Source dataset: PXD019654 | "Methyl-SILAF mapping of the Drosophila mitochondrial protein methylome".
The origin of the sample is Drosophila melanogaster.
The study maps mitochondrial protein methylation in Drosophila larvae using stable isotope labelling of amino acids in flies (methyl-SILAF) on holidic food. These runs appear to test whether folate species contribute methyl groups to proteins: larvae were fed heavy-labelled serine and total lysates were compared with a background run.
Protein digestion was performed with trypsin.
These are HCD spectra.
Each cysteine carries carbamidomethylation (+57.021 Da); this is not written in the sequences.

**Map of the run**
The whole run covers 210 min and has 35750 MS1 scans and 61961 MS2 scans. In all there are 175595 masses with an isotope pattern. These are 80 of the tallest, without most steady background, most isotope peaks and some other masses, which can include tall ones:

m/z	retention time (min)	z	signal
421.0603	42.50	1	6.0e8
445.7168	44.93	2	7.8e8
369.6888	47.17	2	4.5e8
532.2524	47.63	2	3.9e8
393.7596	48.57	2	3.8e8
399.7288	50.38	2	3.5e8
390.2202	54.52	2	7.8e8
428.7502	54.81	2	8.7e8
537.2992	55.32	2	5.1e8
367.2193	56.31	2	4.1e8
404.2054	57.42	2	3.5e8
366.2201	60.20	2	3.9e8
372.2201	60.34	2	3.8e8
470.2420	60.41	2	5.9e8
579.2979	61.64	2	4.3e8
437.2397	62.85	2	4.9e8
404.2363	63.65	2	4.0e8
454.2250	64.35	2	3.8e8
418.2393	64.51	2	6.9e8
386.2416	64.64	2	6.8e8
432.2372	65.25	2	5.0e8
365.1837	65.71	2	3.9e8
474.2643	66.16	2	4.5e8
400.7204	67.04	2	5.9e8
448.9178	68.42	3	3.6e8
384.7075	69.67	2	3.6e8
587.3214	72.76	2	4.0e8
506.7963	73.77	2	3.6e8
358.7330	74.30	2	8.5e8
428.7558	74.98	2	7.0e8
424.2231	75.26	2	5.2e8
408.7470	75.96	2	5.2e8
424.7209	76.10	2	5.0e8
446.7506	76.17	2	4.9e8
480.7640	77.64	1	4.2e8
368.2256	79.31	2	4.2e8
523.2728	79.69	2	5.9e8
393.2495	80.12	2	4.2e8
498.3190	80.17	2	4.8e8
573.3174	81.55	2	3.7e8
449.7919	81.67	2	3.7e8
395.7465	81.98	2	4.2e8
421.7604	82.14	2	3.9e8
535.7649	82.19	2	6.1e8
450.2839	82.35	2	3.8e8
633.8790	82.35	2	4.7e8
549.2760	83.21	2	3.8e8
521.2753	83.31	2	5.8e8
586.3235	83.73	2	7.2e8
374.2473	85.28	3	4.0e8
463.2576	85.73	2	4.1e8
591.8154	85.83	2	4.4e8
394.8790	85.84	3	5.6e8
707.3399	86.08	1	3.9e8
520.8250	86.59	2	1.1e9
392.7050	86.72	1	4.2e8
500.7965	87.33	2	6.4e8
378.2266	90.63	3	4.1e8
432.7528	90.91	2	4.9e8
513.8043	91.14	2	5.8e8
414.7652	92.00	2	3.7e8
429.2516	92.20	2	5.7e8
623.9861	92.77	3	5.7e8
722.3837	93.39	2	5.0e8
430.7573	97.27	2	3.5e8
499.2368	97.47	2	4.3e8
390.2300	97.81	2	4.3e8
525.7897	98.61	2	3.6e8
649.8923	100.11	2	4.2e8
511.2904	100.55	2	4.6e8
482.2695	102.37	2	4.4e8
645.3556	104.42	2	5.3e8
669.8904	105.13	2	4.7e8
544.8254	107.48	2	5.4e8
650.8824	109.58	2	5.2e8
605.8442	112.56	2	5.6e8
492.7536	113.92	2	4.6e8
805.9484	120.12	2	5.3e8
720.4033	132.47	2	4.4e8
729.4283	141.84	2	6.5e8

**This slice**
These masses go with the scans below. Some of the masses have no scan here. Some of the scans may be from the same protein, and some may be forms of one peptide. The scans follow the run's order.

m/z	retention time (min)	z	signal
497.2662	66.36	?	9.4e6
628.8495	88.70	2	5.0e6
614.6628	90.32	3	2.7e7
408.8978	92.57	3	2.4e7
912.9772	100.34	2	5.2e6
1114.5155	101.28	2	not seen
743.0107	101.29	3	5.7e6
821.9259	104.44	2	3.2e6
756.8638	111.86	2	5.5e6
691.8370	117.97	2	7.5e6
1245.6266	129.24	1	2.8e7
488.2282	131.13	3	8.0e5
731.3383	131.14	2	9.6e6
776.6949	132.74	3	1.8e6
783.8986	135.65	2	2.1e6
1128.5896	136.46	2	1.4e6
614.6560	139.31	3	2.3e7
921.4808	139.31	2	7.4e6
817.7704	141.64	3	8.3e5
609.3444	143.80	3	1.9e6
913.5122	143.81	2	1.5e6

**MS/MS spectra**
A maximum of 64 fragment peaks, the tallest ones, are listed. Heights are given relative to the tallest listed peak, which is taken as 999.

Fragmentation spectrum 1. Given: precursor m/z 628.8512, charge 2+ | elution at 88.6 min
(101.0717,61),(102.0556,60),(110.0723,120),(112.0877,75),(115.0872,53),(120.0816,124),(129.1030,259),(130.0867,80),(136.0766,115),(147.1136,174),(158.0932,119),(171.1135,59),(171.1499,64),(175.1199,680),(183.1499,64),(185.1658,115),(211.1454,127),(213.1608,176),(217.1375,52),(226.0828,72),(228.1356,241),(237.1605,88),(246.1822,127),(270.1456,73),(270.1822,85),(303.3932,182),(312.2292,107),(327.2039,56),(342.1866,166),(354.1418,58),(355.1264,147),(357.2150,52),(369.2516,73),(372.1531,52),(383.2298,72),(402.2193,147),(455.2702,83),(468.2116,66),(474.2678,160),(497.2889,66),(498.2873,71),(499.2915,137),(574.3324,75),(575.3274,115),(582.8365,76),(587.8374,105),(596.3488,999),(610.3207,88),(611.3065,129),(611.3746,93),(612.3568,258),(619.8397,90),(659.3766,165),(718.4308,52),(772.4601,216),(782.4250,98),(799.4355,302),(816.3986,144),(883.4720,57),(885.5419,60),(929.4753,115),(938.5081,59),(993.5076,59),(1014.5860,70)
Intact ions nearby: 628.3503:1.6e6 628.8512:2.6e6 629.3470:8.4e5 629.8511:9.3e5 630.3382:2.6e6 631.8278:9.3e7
Peak assignments: 147.1136 is y1 +K; 246.1822 is y2 +V; 659.3766 is y6; 772.4601 is y7 +I; 885.5419 is y8 +I; 1014.5860 is y9 +E; 372.1531 is b3 +QNE; 129.1030 is y1-H2O; 130.0867 is y1-NH3; 357.2150 is y3-H2O; 226.0828 is b2-NH3; 354.1418 is b3-H2O; 355.1264 is b3-NH3; 468.2116 is b4-NH3; 993.5076 is b9-H2O; 101.0717 is a1; 619.8397 is precursor-H2O++; 102.0556 is imm. E
Suggested sequence: QNEIINGIEVK
Certainty: 99%
Also possible: -
From: Sideroflexin-2 (Sfxn2, Q9VVW3)

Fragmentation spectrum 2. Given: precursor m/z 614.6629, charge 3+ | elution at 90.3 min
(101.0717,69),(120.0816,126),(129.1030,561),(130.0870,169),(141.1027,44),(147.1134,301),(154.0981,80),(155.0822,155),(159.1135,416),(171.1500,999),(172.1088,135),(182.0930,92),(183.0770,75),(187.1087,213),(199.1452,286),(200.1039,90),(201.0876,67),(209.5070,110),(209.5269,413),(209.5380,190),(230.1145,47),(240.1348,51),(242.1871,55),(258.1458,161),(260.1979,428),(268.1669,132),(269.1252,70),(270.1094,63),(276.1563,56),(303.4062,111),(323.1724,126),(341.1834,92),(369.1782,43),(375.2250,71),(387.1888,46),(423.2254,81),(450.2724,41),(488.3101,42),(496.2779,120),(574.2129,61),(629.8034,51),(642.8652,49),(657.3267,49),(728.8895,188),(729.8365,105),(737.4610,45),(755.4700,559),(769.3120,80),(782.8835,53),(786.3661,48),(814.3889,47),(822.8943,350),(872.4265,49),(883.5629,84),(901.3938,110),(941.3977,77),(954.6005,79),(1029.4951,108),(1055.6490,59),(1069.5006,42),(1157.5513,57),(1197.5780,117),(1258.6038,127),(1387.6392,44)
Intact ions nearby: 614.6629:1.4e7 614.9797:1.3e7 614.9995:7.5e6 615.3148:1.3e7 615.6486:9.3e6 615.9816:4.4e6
Peak assignments: 147.1134 is y1 +K; 260.1979 is y2 +L; 375.2250 is y3 +D; 488.3101 is y4 +L; 755.4700 is y7 +PGL; 883.5629 is y8 +K; 954.6005 is y9 +A; 1055.6490 is y10 +T; 642.8652 is y12++ +ND; 728.8895 is y14++ +GD; 200.1039 is b2 +QA; 129.1030 is y1-H2O; 130.0870 is y1-NH3; 242.1871 is y2-H2O; 737.4610 is y7-H2O; 182.0930 is b2-H2O; 183.0770 is b2-NH3; 269.1252 is b3-H2O; 270.1094 is b3-NH3; 369.1782 is b4-NH3; 769.3120 is b8-H2O; 941.3977 is b10-H2O; 1069.5006 is b11-H2O; 782.8835 is b16-H2O++; 101.0717 is a1; 172.1088 is a2; 240.1348 is internal ASV-H2O; 258.1458 is internal ASV; 268.1669 is internal PGL; 496.2779 is internal PGLLD
Suggested sequence: QASVGDNDTAKPGLLDLK
Certainty: 99%
Also possible: -
From: Acyl-CoA-binding protein homolog (Acbp2, P42281)

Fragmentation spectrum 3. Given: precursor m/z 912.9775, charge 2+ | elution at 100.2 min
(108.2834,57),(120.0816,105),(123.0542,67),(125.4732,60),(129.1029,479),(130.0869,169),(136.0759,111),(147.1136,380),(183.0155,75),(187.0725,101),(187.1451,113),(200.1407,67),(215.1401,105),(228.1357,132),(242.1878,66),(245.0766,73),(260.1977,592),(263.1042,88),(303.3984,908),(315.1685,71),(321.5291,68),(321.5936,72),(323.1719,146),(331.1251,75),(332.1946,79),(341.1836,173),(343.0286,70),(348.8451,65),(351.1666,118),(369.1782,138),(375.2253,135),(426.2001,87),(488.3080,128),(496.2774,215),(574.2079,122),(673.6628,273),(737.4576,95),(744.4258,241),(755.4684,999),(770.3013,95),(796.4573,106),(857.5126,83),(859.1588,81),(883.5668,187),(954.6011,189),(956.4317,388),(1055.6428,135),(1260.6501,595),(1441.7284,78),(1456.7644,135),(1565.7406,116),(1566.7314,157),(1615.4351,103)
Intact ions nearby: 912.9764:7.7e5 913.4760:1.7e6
Against scan 2, the neutral mass is about 17.03 Da lighter. Recurring here: scan 2's y1, y2, y3, y4, y7, y8, y9 and y10.
Peak assignments: 147.1136 is y1 +K; 260.1977 is y2 +L; 375.2253 is y3 +D; 488.3080 is y4 +L; 755.4684 is y7 +PGL; 883.5668 is y8 +K; 954.6011 is y9 +A; 1055.6428 is y10 +T; 1456.7644 is y14; 369.1782 is b4; 426.2001 is b5 +G; 770.3013 is b8 +DND; 1565.7406 is b16; 129.1029 is y1-H2O; 130.0869 is y1-NH3; 242.1878 is y2-H2O; 737.4576 is y7-H2O; 351.1666 is b4-H2O; 341.1836 is a4; 315.1685 is internal ASVG; 331.1251 is internal NDT; 496.2774 is internal PGLLD; 1566.7314 is b16 M+1
Suggested sequence: (-17.03)-QASVGDNDTAKPGLLDLK
Certainty: 99%
Also possible: -
From: Acyl-CoA-binding protein homolog (Acbp2, P42281)

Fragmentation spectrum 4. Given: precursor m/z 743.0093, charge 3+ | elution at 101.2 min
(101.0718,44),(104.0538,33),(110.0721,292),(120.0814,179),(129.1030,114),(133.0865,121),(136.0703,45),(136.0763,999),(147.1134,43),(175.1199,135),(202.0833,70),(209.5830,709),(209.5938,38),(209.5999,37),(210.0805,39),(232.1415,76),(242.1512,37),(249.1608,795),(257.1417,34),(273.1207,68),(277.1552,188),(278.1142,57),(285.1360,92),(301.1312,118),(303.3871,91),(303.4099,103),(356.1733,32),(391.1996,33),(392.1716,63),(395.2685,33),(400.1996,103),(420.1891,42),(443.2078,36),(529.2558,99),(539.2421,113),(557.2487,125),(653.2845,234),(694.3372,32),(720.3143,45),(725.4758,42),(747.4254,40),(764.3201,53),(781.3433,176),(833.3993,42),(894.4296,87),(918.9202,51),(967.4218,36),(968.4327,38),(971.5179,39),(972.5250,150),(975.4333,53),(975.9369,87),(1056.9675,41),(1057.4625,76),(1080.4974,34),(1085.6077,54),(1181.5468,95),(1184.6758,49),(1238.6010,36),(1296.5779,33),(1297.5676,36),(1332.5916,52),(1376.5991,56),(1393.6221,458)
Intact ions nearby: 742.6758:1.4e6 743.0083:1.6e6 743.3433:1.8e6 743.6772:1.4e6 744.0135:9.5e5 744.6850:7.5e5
Peak assignments: 175.1199 is y1 +R; 232.1415 is y2 +G; 392.1716 is y3 +C; 539.2421 is y4 +F; 653.2845 is y5 +N; 781.3433 is y6 +Q; 894.4296 is y7 +L; 1080.4974 is y9 +GE; 1181.5468 is y10 +T; 1296.5779 is y11 +D; 1393.6221 is y12 +P; 975.4333 is y17++; 1056.9675 is y18++ +Y; 277.1552 is b2 +LY; 391.1996 is b3 +N; 833.3993 is b7; 1332.5916 is b12; 764.3201 is y6-NH3; 1376.5991 is y12-NH3; 249.1608 is a2; 202.0833 is internal NS; 242.1512 is internal LQ; 257.1417 is internal FH-CO; 273.1207 is internal NSA; 278.1142 is internal YN; 285.1360 is internal FH; 356.1733 is internal AFH; 420.1891 is internal NSAF; 443.2078 is internal SAFH; 101.0718 is imm. Q; 110.0721 is imm. H; 120.0814 is imm. F; 136.0763 is imm. Y; 975.9369 is y17++ M+1; 1057.4625 is y18++ M+1
Suggested sequence: LYNSAFHPDTGELQNFCGR as its M+1 isotope
Certainty: 99%
Also possible: -
From: Sideroflexin-2 (Sfxn2, Q9VVW3)

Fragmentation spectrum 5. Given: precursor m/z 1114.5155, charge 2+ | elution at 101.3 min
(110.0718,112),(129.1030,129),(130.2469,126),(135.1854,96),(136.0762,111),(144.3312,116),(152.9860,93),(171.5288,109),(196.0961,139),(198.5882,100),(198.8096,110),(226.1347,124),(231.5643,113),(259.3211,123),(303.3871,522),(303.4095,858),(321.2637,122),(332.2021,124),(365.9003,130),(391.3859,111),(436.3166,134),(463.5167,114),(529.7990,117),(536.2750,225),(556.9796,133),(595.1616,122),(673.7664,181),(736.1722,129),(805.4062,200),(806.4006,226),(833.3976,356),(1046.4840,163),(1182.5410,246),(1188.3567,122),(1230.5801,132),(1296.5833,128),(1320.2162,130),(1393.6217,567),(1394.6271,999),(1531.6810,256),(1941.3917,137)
Peak assignments: 1296.5833 is y11; 1393.6217 is y12 +P; 833.3976 is b7; 110.0718 is imm. H; 136.0762 is imm. Y; 1394.6271 is y12 M+1
Suggested sequence: LYNSAFHPDTGELQNFCGR as its M+2 isotope
Certainty: 60%
Also possible: -
From: Sideroflexin-2 (Sfxn2, Q9VVW3), if the peptide is right

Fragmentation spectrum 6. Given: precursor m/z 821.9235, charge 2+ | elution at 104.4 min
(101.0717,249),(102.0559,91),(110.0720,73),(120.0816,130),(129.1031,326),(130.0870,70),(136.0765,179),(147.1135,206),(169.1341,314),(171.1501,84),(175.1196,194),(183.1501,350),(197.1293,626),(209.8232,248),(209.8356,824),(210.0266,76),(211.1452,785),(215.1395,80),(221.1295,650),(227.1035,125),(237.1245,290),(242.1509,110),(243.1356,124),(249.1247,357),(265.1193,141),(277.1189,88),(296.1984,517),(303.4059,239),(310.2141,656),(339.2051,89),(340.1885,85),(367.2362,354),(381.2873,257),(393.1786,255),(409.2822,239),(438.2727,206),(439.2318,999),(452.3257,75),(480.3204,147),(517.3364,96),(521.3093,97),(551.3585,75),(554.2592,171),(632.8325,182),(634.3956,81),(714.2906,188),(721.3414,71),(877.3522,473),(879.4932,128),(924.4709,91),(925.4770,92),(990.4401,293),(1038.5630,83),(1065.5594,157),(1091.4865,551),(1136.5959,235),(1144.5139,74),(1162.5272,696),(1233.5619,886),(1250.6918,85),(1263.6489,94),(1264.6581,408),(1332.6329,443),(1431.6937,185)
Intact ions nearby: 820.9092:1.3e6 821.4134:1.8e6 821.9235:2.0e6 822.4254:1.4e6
Peak assignments: 147.1135 is y1 +K; 517.3364 is y4 +LEK; 924.4709 is y7 +YED; 1263.6489 is y10 +PEL; 249.1247 is b2 +TF; 129.1031 is y1-H2O; 130.0870 is y1-NH3; 221.1295 is a2; 102.0559 is imm. E; 120.0816 is imm. F; 136.0765 is imm. Y; 925.4770 is y7 M+1; 1264.6581 is y10 M+1
Suggested sequence: TFEPELYEDLEKK as its M+2 isotope
Certainty: 40%
Also possible: -
From: Sideroflexin-2 (Sfxn2, Q9VVW3), if the peptide is right

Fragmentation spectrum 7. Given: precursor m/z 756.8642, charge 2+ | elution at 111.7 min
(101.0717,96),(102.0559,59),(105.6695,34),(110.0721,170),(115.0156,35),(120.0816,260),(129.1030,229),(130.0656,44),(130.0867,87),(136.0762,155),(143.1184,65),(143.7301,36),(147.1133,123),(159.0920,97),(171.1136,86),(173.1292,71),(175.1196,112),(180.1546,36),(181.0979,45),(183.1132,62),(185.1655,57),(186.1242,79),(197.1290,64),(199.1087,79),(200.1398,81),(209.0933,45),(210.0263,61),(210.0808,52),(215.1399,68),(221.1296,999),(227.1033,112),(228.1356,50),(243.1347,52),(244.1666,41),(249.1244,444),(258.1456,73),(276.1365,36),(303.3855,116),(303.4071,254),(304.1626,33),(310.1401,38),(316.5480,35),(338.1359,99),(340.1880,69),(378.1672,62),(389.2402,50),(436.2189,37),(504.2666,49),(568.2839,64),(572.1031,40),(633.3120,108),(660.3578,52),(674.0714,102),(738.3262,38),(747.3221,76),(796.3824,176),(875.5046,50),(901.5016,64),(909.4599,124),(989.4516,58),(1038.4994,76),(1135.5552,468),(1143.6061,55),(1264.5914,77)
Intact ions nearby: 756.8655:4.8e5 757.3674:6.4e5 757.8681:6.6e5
Peak assignments: 147.1133 is y1 +K; 389.2402 is y3 +LE; 504.2666 is y4 +D; 633.3120 is y5 +E; 796.3824 is y6 +Y; 909.4599 is y7 +L; 1038.4994 is y8 +E; 1135.5552 is y9 +P; 568.2839 is y9++; 1264.5914 is y10 +E; 249.1244 is b2 +TF; 378.1672 is b3 +E; 129.1030 is y1-H2O; 130.0867 is y1-NH3; 258.1456 is y2-H2O; 221.1296 is a2; 199.1087 is internal EP-CO; 209.0933 is internal EP-H2O; 215.1399 is internal EL-CO; 227.1033 is internal EP; 243.1347 is internal EL; 340.1880 is internal PEL; 747.3221 is internal PELYED; 102.0559 is imm. E; 120.0816 is imm. F; 136.0762 is imm. Y
Suggested sequence: TFEPELYEDLEK
Certainty: 99%
Also possible: -
From: Sideroflexin-2 (Sfxn2, Q9VVW3)

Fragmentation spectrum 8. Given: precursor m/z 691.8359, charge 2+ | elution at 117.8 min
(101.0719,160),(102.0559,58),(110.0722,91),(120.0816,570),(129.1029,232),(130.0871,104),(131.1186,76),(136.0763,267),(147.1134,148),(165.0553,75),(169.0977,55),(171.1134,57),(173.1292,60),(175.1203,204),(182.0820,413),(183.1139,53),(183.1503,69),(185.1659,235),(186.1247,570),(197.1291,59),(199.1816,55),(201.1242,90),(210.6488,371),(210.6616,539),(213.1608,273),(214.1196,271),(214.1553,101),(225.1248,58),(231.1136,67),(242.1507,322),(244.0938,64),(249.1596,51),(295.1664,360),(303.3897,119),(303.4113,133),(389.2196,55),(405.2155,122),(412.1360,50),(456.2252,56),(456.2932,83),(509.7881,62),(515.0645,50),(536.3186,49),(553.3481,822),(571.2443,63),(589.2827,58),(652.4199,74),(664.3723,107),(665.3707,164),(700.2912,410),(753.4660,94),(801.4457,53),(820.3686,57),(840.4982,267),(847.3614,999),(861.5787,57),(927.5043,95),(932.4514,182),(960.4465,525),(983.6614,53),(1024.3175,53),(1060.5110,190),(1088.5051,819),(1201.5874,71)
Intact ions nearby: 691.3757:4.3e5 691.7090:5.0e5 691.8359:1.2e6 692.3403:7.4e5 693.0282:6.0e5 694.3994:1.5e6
Peak assignments: 182.0820 is y1 +Y; 295.1664 is y2 +L; 456.2252 is b4; 571.2443 is b5 +D; 700.2912 is b6 +E; 847.3614 is b7 +F; 960.4465 is b8 +L; 1088.5051 is b9 +Q; 1201.5874 is b10 +L; 405.2155 is y3-H2O; 932.4514 is a8; 1060.5110 is a9; 389.2196 is internal FLQ; 101.0719 is imm. Q; 102.0559 is imm. E; 120.0816 is imm. F; 136.0763 is imm. Y
Suggested sequence: RPSDDEFLQLY
Certainty: 99%
Also possible: -
From: Acyl-CoA-binding protein homolog (Acbp2, P42281)

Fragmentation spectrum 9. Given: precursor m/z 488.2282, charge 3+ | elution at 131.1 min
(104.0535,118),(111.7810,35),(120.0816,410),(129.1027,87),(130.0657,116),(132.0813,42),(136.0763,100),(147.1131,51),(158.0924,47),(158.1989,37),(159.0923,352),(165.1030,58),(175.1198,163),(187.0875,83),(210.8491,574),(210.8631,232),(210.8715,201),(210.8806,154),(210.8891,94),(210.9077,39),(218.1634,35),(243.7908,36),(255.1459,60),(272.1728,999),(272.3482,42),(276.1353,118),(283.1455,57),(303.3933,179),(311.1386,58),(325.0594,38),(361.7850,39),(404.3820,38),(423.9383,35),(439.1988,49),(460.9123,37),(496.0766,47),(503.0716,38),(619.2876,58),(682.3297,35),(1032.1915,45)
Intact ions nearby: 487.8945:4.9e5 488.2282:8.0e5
Peak assignments: 175.1198 is y1 +R; 272.1728 is y2 +P; 619.2876 is y5 +MTD; 276.1353 is b2 +FQ; 439.1988 is b3 +Y; 158.0924 is y1-NH3; 255.1459 is y2-NH3; 283.1455 is internal YF-CO; 311.1386 is internal YF; 104.0535 is imm. M; 120.0816 is imm. F; 136.0763 is imm. Y; 159.0923 is imm. W
Suggested sequence: FQYFAWMTDPR as its M+1 isotope
Certainty: 99%
Also possible: -
From: Sideroflexin-2 (Sfxn2, Q9VVW3)

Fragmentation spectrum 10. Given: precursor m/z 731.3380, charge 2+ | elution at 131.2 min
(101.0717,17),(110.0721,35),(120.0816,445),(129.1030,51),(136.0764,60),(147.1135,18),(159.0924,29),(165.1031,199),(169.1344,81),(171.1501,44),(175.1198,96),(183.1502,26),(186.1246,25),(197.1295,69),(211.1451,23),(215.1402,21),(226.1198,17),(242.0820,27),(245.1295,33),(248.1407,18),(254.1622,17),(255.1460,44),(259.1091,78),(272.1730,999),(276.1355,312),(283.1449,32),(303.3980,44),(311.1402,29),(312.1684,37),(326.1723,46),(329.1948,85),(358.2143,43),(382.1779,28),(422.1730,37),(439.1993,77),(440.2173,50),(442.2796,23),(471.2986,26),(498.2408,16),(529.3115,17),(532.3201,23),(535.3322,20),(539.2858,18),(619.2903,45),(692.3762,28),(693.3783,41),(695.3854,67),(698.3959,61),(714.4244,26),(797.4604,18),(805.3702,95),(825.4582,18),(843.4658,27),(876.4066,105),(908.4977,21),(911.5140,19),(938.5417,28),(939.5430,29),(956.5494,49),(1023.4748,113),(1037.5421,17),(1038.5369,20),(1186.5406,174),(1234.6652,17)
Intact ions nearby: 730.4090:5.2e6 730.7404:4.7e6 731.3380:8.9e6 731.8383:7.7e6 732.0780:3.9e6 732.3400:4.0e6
Peak assignments: 175.1198 is y1 +R; 272.1730 is y2 +P; 619.2903 is y5 +MTD; 805.3702 is y6 +W; 876.4066 is y7 +A; 1023.4748 is y8 +F; 1186.5406 is y9 +Y; 276.1355 is b2 +FQ; 439.1993 is b3 +Y; 254.1622 is y2-H2O; 255.1460 is y2-NH3; 259.1091 is b2-NH3; 422.1730 is b3-NH3; 248.1407 is a2; 283.1449 is internal YF-CO; 311.1402 is internal YF; 382.1779 is internal YFA; 101.0717 is imm. Q; 120.0816 is imm. F; 136.0764 is imm. Y; 159.0924 is imm. W
Suggested sequence: FQYFAWMTDPR
Certainty: 99%
Also possible: -
From: Sideroflexin-2 (Sfxn2, Q9VVW3)

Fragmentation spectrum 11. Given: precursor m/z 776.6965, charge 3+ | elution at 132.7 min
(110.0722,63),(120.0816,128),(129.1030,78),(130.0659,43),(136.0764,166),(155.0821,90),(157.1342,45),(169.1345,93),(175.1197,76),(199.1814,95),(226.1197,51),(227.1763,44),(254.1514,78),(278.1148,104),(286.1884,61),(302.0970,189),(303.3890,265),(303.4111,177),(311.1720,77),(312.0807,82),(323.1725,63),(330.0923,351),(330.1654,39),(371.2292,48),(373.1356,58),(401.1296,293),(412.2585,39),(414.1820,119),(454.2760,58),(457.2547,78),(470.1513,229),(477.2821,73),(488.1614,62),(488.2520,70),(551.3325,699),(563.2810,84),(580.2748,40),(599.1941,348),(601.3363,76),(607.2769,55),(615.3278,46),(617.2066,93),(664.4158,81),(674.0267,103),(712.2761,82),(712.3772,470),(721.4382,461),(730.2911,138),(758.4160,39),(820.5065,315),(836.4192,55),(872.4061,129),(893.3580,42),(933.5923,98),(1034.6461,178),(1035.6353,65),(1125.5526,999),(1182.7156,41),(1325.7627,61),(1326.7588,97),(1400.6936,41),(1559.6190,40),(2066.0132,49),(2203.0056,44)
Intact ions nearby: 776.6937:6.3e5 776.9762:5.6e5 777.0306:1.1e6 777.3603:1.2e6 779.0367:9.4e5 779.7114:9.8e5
Peak assignments: no assignments
Suggested sequence: no confident match

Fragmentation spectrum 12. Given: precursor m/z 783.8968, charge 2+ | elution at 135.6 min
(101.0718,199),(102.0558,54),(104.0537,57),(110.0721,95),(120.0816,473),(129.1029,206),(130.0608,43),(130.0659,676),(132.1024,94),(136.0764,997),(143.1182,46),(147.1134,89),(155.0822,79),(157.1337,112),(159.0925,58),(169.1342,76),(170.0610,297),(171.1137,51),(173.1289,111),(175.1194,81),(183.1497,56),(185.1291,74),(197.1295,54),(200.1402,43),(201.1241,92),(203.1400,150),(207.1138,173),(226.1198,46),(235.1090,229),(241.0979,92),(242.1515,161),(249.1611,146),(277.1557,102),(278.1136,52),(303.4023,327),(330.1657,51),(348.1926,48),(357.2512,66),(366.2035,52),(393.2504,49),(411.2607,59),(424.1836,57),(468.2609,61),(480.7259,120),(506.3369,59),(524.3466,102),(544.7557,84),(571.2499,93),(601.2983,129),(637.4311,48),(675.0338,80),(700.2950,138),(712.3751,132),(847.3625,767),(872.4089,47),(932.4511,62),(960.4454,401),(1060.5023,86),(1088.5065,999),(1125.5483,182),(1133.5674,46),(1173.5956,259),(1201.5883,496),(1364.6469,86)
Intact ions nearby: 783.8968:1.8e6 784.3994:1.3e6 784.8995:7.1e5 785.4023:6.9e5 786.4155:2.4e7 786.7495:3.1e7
Compared with scan 8, the neutral mass is about 184.12 Da heavier. The peaks in common include scan 8's b5, b6, b7, b8, b9 and b10. Moved by the same mass: that scan's y1 to 366.2035 (y3 here).
Peak assignments: 132.1024 is y1 +L; 203.1400 is y2 +A; 366.2035 is y3 +Y; 571.2499 is b5; 700.2950 is b6 +E; 847.3625 is b7 +F; 424.1836 is b7++; 960.4454 is b8 +L; 480.7259 is b8++; 1088.5065 is b9 +Q; 544.7557 is b9++; 1201.5883 is b10 +L; 601.2983 is b10++; 1364.6469 is b11 +Y; 185.1291 is y2-H2O; 348.1926 is y3-H2O; 932.4511 is a8; 1060.5023 is a9; 1173.5956 is a10; 207.1138 is internal YA-CO; 235.1090 is internal YA; 242.1515 is internal LQ; 249.1611 is internal LY-CO; 277.1557 is internal LY; 101.0718 is imm. Q; 102.0558 is imm. E; 120.0816 is imm. F; 136.0764 is imm. Y
Suggested sequence: RPSDDEFLQLYAL
Certainty: 99%
Also possible: -
From: Acyl-CoA-binding protein homolog (Acbp2, P42281)

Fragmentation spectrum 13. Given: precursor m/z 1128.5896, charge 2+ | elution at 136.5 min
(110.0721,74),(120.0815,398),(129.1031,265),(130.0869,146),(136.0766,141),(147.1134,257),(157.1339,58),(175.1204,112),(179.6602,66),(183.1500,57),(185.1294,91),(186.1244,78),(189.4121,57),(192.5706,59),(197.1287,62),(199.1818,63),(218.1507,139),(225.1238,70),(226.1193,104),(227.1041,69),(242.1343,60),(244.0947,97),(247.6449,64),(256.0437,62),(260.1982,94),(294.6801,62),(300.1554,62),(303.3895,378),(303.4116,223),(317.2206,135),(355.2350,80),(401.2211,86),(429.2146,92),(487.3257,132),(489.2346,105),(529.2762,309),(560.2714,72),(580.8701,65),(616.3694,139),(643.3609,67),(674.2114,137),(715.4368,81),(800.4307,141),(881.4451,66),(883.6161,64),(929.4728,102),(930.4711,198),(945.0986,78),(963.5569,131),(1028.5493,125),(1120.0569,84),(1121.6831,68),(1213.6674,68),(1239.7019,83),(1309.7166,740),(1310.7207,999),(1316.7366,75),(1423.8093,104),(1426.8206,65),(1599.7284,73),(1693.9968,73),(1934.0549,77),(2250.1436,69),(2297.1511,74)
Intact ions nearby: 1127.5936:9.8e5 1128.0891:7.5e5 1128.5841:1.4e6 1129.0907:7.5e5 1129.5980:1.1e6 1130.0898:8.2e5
Peak assignments: 147.1134 is y1 +K; 218.1507 is y2 +A; 317.2206 is y3 +V; 487.3257 is y5 +GL; 616.3694 is y6 +E; 715.4368 is y7 +V; 963.5569 is y9 +TF; 1239.7019 is y11 +YI; 186.1244 is b2 +GK; 489.2346 is b5 +SSE; 560.2714 is b6 +A; 129.1031 is y1-H2O; 130.0869 is y1-NH3; 300.1554 is internal EGL; 120.0815 is imm. F; 136.0766 is imm. Y
Suggested sequence: GKSSEAAQQEYITFVEGLVAK as its M+1 isotope
Certainty: 98%
Also possible: -
From: Acyl-CoA-binding protein homolog (Acbp2, P42281)

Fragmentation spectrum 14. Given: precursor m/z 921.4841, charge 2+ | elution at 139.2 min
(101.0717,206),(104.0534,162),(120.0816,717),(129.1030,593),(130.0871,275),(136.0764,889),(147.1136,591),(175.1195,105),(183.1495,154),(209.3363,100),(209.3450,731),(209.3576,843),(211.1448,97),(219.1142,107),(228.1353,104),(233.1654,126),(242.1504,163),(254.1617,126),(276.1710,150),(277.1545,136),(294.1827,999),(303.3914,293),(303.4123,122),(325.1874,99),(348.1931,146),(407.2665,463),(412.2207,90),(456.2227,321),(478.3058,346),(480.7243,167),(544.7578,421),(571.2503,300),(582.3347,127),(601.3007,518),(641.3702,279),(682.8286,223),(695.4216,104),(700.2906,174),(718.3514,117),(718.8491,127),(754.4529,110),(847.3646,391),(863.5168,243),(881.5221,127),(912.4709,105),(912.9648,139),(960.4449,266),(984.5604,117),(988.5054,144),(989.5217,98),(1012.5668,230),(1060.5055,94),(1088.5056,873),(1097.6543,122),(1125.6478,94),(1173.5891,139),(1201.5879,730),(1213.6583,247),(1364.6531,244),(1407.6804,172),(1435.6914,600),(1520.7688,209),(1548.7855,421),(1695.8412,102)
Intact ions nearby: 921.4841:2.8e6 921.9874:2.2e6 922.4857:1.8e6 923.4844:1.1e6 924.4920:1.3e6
Compared with scan 12, the neutral mass is about 275.17 Da heavier. The peaks in common include that scan's b7, b8, b8++, b9, b9++, b10, b10++ and b11. Moved by the same mass: that scan's y1 to 407.2665 (y3 here), y2 to 478.3058 (y4 here), y3 to 641.3702 (y5 here).
Peak assignments: 147.1136 is y1 +K; 294.1827 is y2 +F; 407.2665 is y3 +L; 478.3058 is y4 +A; 641.3702 is y5 +Y; 754.4529 is y6 +L; 254.1617 is b2 +RP; 456.2227 is b4 +SD; 571.2503 is b5 +D; 700.2906 is b6 +E; 847.3646 is b7 +F; 960.4449 is b8 +L; 480.7243 is b8++; 1088.5056 is b9 +Q; 544.7578 is b9++; 1201.5879 is b10 +L; 601.3007 is b10++; 1364.6531 is b11 +Y; 682.8286 is b11++; 1435.6914 is b12 +A; 718.3514 is b12++; 1548.7855 is b13 +L; 1695.8412 is b14 +F; 129.1030 is y1-H2O; 130.0871 is y1-NH3; 276.1710 is y2-H2O; 277.1545 is y2-NH3; 1125.6478 is y9-NH3; 1060.5055 is a9; 1173.5891 is a10; 912.4709 is precursor-H2O++; 912.9648 is precursor-NH3++; 242.1504 is internal LQ; 348.1931 is internal LYA; 101.0717 is imm. Q; 120.0816 is imm. F; 136.0764 is imm. Y; 718.8491 is b12++ M+1
Suggested sequence: RPSDDEFLQLYALFK
Certainty: 99%
Also possible: -
From: Acyl-CoA-binding protein homolog (Acbp2, P42281)

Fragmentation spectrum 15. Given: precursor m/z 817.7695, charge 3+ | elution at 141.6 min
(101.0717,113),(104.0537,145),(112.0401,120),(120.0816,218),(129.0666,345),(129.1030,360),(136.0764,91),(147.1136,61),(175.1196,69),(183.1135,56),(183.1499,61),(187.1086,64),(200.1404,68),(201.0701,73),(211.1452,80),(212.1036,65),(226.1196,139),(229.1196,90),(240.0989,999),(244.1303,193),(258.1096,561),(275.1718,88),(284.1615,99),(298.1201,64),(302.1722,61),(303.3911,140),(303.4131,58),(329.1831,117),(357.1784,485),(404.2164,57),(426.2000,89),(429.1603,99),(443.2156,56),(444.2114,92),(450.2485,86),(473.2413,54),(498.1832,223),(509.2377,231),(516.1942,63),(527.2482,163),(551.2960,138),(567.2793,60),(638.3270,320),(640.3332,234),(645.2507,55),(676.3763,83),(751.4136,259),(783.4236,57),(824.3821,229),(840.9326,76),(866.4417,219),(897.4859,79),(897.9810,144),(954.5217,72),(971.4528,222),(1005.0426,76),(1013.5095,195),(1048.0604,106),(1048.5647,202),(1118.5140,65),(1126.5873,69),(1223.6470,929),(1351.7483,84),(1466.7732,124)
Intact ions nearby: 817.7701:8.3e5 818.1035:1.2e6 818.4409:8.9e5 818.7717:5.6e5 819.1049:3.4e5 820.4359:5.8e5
Peak assignments: 175.1196 is y1 +R; 450.2485 is y4 +FAG; 551.2960 is y5 +T; 638.3270 is y6 +S; 751.4136 is y7 +L; 866.4417 is y8 +D; 1013.5095 is y9 +F; 1126.5873 is y10 +L; 1223.6470 is y11 +P; 1351.7483 is y12 +K; 676.3763 is y12++; 1466.7732 is y13 +D; 783.4236 is y14++ +V; 840.9326 is y15++ +D; 897.4859 is y16++ +I; 1048.0604 is y19++ +STL; 258.1096 is b2 +(+42.01)-SQ; 357.1784 is b3 +V; 444.2114 is b4 +S; 240.0989 is b2-H2O; 426.2000 is b4-H2O; 527.2482 is b5-H2O; 640.3332 is b6-H2O; 329.1831 is a3; 129.0666 is internal AG; 183.1499 is internal PL-CO; 187.1086 is internal VS; 211.1452 is internal PL; 229.1196 is internal ID; 244.1303 is internal DK; 284.1615 is internal STL-H2O; 302.1722 is internal STL; 443.2156 is internal IDVD; 473.2413 is internal PLFD; 101.0717 is imm. Q; 120.0816 is imm. F; 897.9810 is y16++ M+1; 1048.5647 is y19++ M+1
Suggested sequence: (+42.01)-SQVSTLIDVDKPLFDLSTFAGR
Certainty: 99%
Also possible: -
From: Sideroflexin-2 (Sfxn2, Q9VVW3)

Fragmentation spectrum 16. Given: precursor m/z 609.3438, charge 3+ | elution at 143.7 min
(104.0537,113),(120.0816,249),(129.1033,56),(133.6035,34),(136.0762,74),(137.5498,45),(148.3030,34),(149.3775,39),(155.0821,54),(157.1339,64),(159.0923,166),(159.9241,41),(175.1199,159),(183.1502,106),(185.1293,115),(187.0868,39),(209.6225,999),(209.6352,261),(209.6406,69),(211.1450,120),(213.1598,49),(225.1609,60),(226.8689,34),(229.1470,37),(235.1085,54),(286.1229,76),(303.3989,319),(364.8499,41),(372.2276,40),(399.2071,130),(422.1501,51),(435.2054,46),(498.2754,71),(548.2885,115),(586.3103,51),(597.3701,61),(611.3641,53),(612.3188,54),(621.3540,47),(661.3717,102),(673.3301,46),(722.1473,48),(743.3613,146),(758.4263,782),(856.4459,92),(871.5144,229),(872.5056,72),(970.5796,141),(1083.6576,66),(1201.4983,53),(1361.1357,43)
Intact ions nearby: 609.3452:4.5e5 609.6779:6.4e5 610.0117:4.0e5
Peak assignments: 175.1199 is y1 +R; 435.2054 is y3 +ME; 548.2885 is y4 +I; 661.3717 is y5 +L; 758.4263 is y6 +P; 871.5144 is y7 +L; 970.5796 is y8 +V; 1083.6576 is y9 +L; 185.1293 is b2 +IA; 612.3188 is b7; 743.3613 is b8 +M; 856.4459 is b9 +L; 157.1339 is a2; 286.1229 is internal PGM; 399.2071 is internal PGML; 498.2754 is internal PGMLV; 611.3641 is internal PGMLVL; 104.0537 is imm. M
Suggested sequence: IAMAAPGMLVLPLIMER
Certainty: 99%
Also possible: -
From: Sideroflexin-2 (Sfxn2, Q9VVW3)

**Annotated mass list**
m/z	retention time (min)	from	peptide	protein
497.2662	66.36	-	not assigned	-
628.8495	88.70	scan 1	QNEIINGIEVK	Sfxn2
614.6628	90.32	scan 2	QASVGDNDTAKPGLLDLK	Acbp2
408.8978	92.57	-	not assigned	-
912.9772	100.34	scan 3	(-17.03)-QASVGDNDTAKPGLLDLK	Acbp2
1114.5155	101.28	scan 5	LYNSAFHPDTGELQNFCGR as its M+2 isotope (uncertain)	Sfxn2, if the peptide is right
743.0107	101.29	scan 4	LYNSAFHPDTGELQNFCGR as its M+1 isotope	Sfxn2
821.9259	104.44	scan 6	TFEPELYEDLEKK as its M+2 isotope (only a guess)	Sfxn2, if the peptide is right
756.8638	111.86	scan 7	TFEPELYEDLEK	Sfxn2
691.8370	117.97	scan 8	RPSDDEFLQLY	Acbp2
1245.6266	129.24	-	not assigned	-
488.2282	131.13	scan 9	FQYFAWMTDPR as its M+1 isotope	Sfxn2
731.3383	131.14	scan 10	FQYFAWMTDPR	Sfxn2
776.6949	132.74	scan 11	not assigned	-
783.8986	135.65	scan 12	RPSDDEFLQLYAL	Acbp2
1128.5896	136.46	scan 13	GKSSEAAQQEYITFVEGLVAK as its M+1 isotope	Acbp2
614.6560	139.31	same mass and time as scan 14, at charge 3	RPSDDEFLQLYALFK	Acbp2
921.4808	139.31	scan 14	RPSDDEFLQLYALFK	Acbp2
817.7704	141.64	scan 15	(+42.01)-SQVSTLIDVDKPLFDLSTFAGR	Sfxn2
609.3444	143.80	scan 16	IAMAAPGMLVLPLIMER	Sfxn2
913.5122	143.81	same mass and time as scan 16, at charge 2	IAMAAPGMLVLPLIMER	Sfxn2

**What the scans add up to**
- Scans 1, 4, 7, 9, 10, 15 and 16: 6 peptides of Sideroflexin-2 (Sfxn2, Q9VVW3). These scans cover residues 2-34, 73-91, 198-208, 234-250 and 300-311 of its 327 residues. Scans 5 and 6 may belong here too.
- Scans 2, 3, 8, 12, 13 and 14: 5 peptides of Acyl-CoA-binding protein homolog (Acbp2, P42281). These scans cover residues 19-51 and 64-84 of its 86 residues.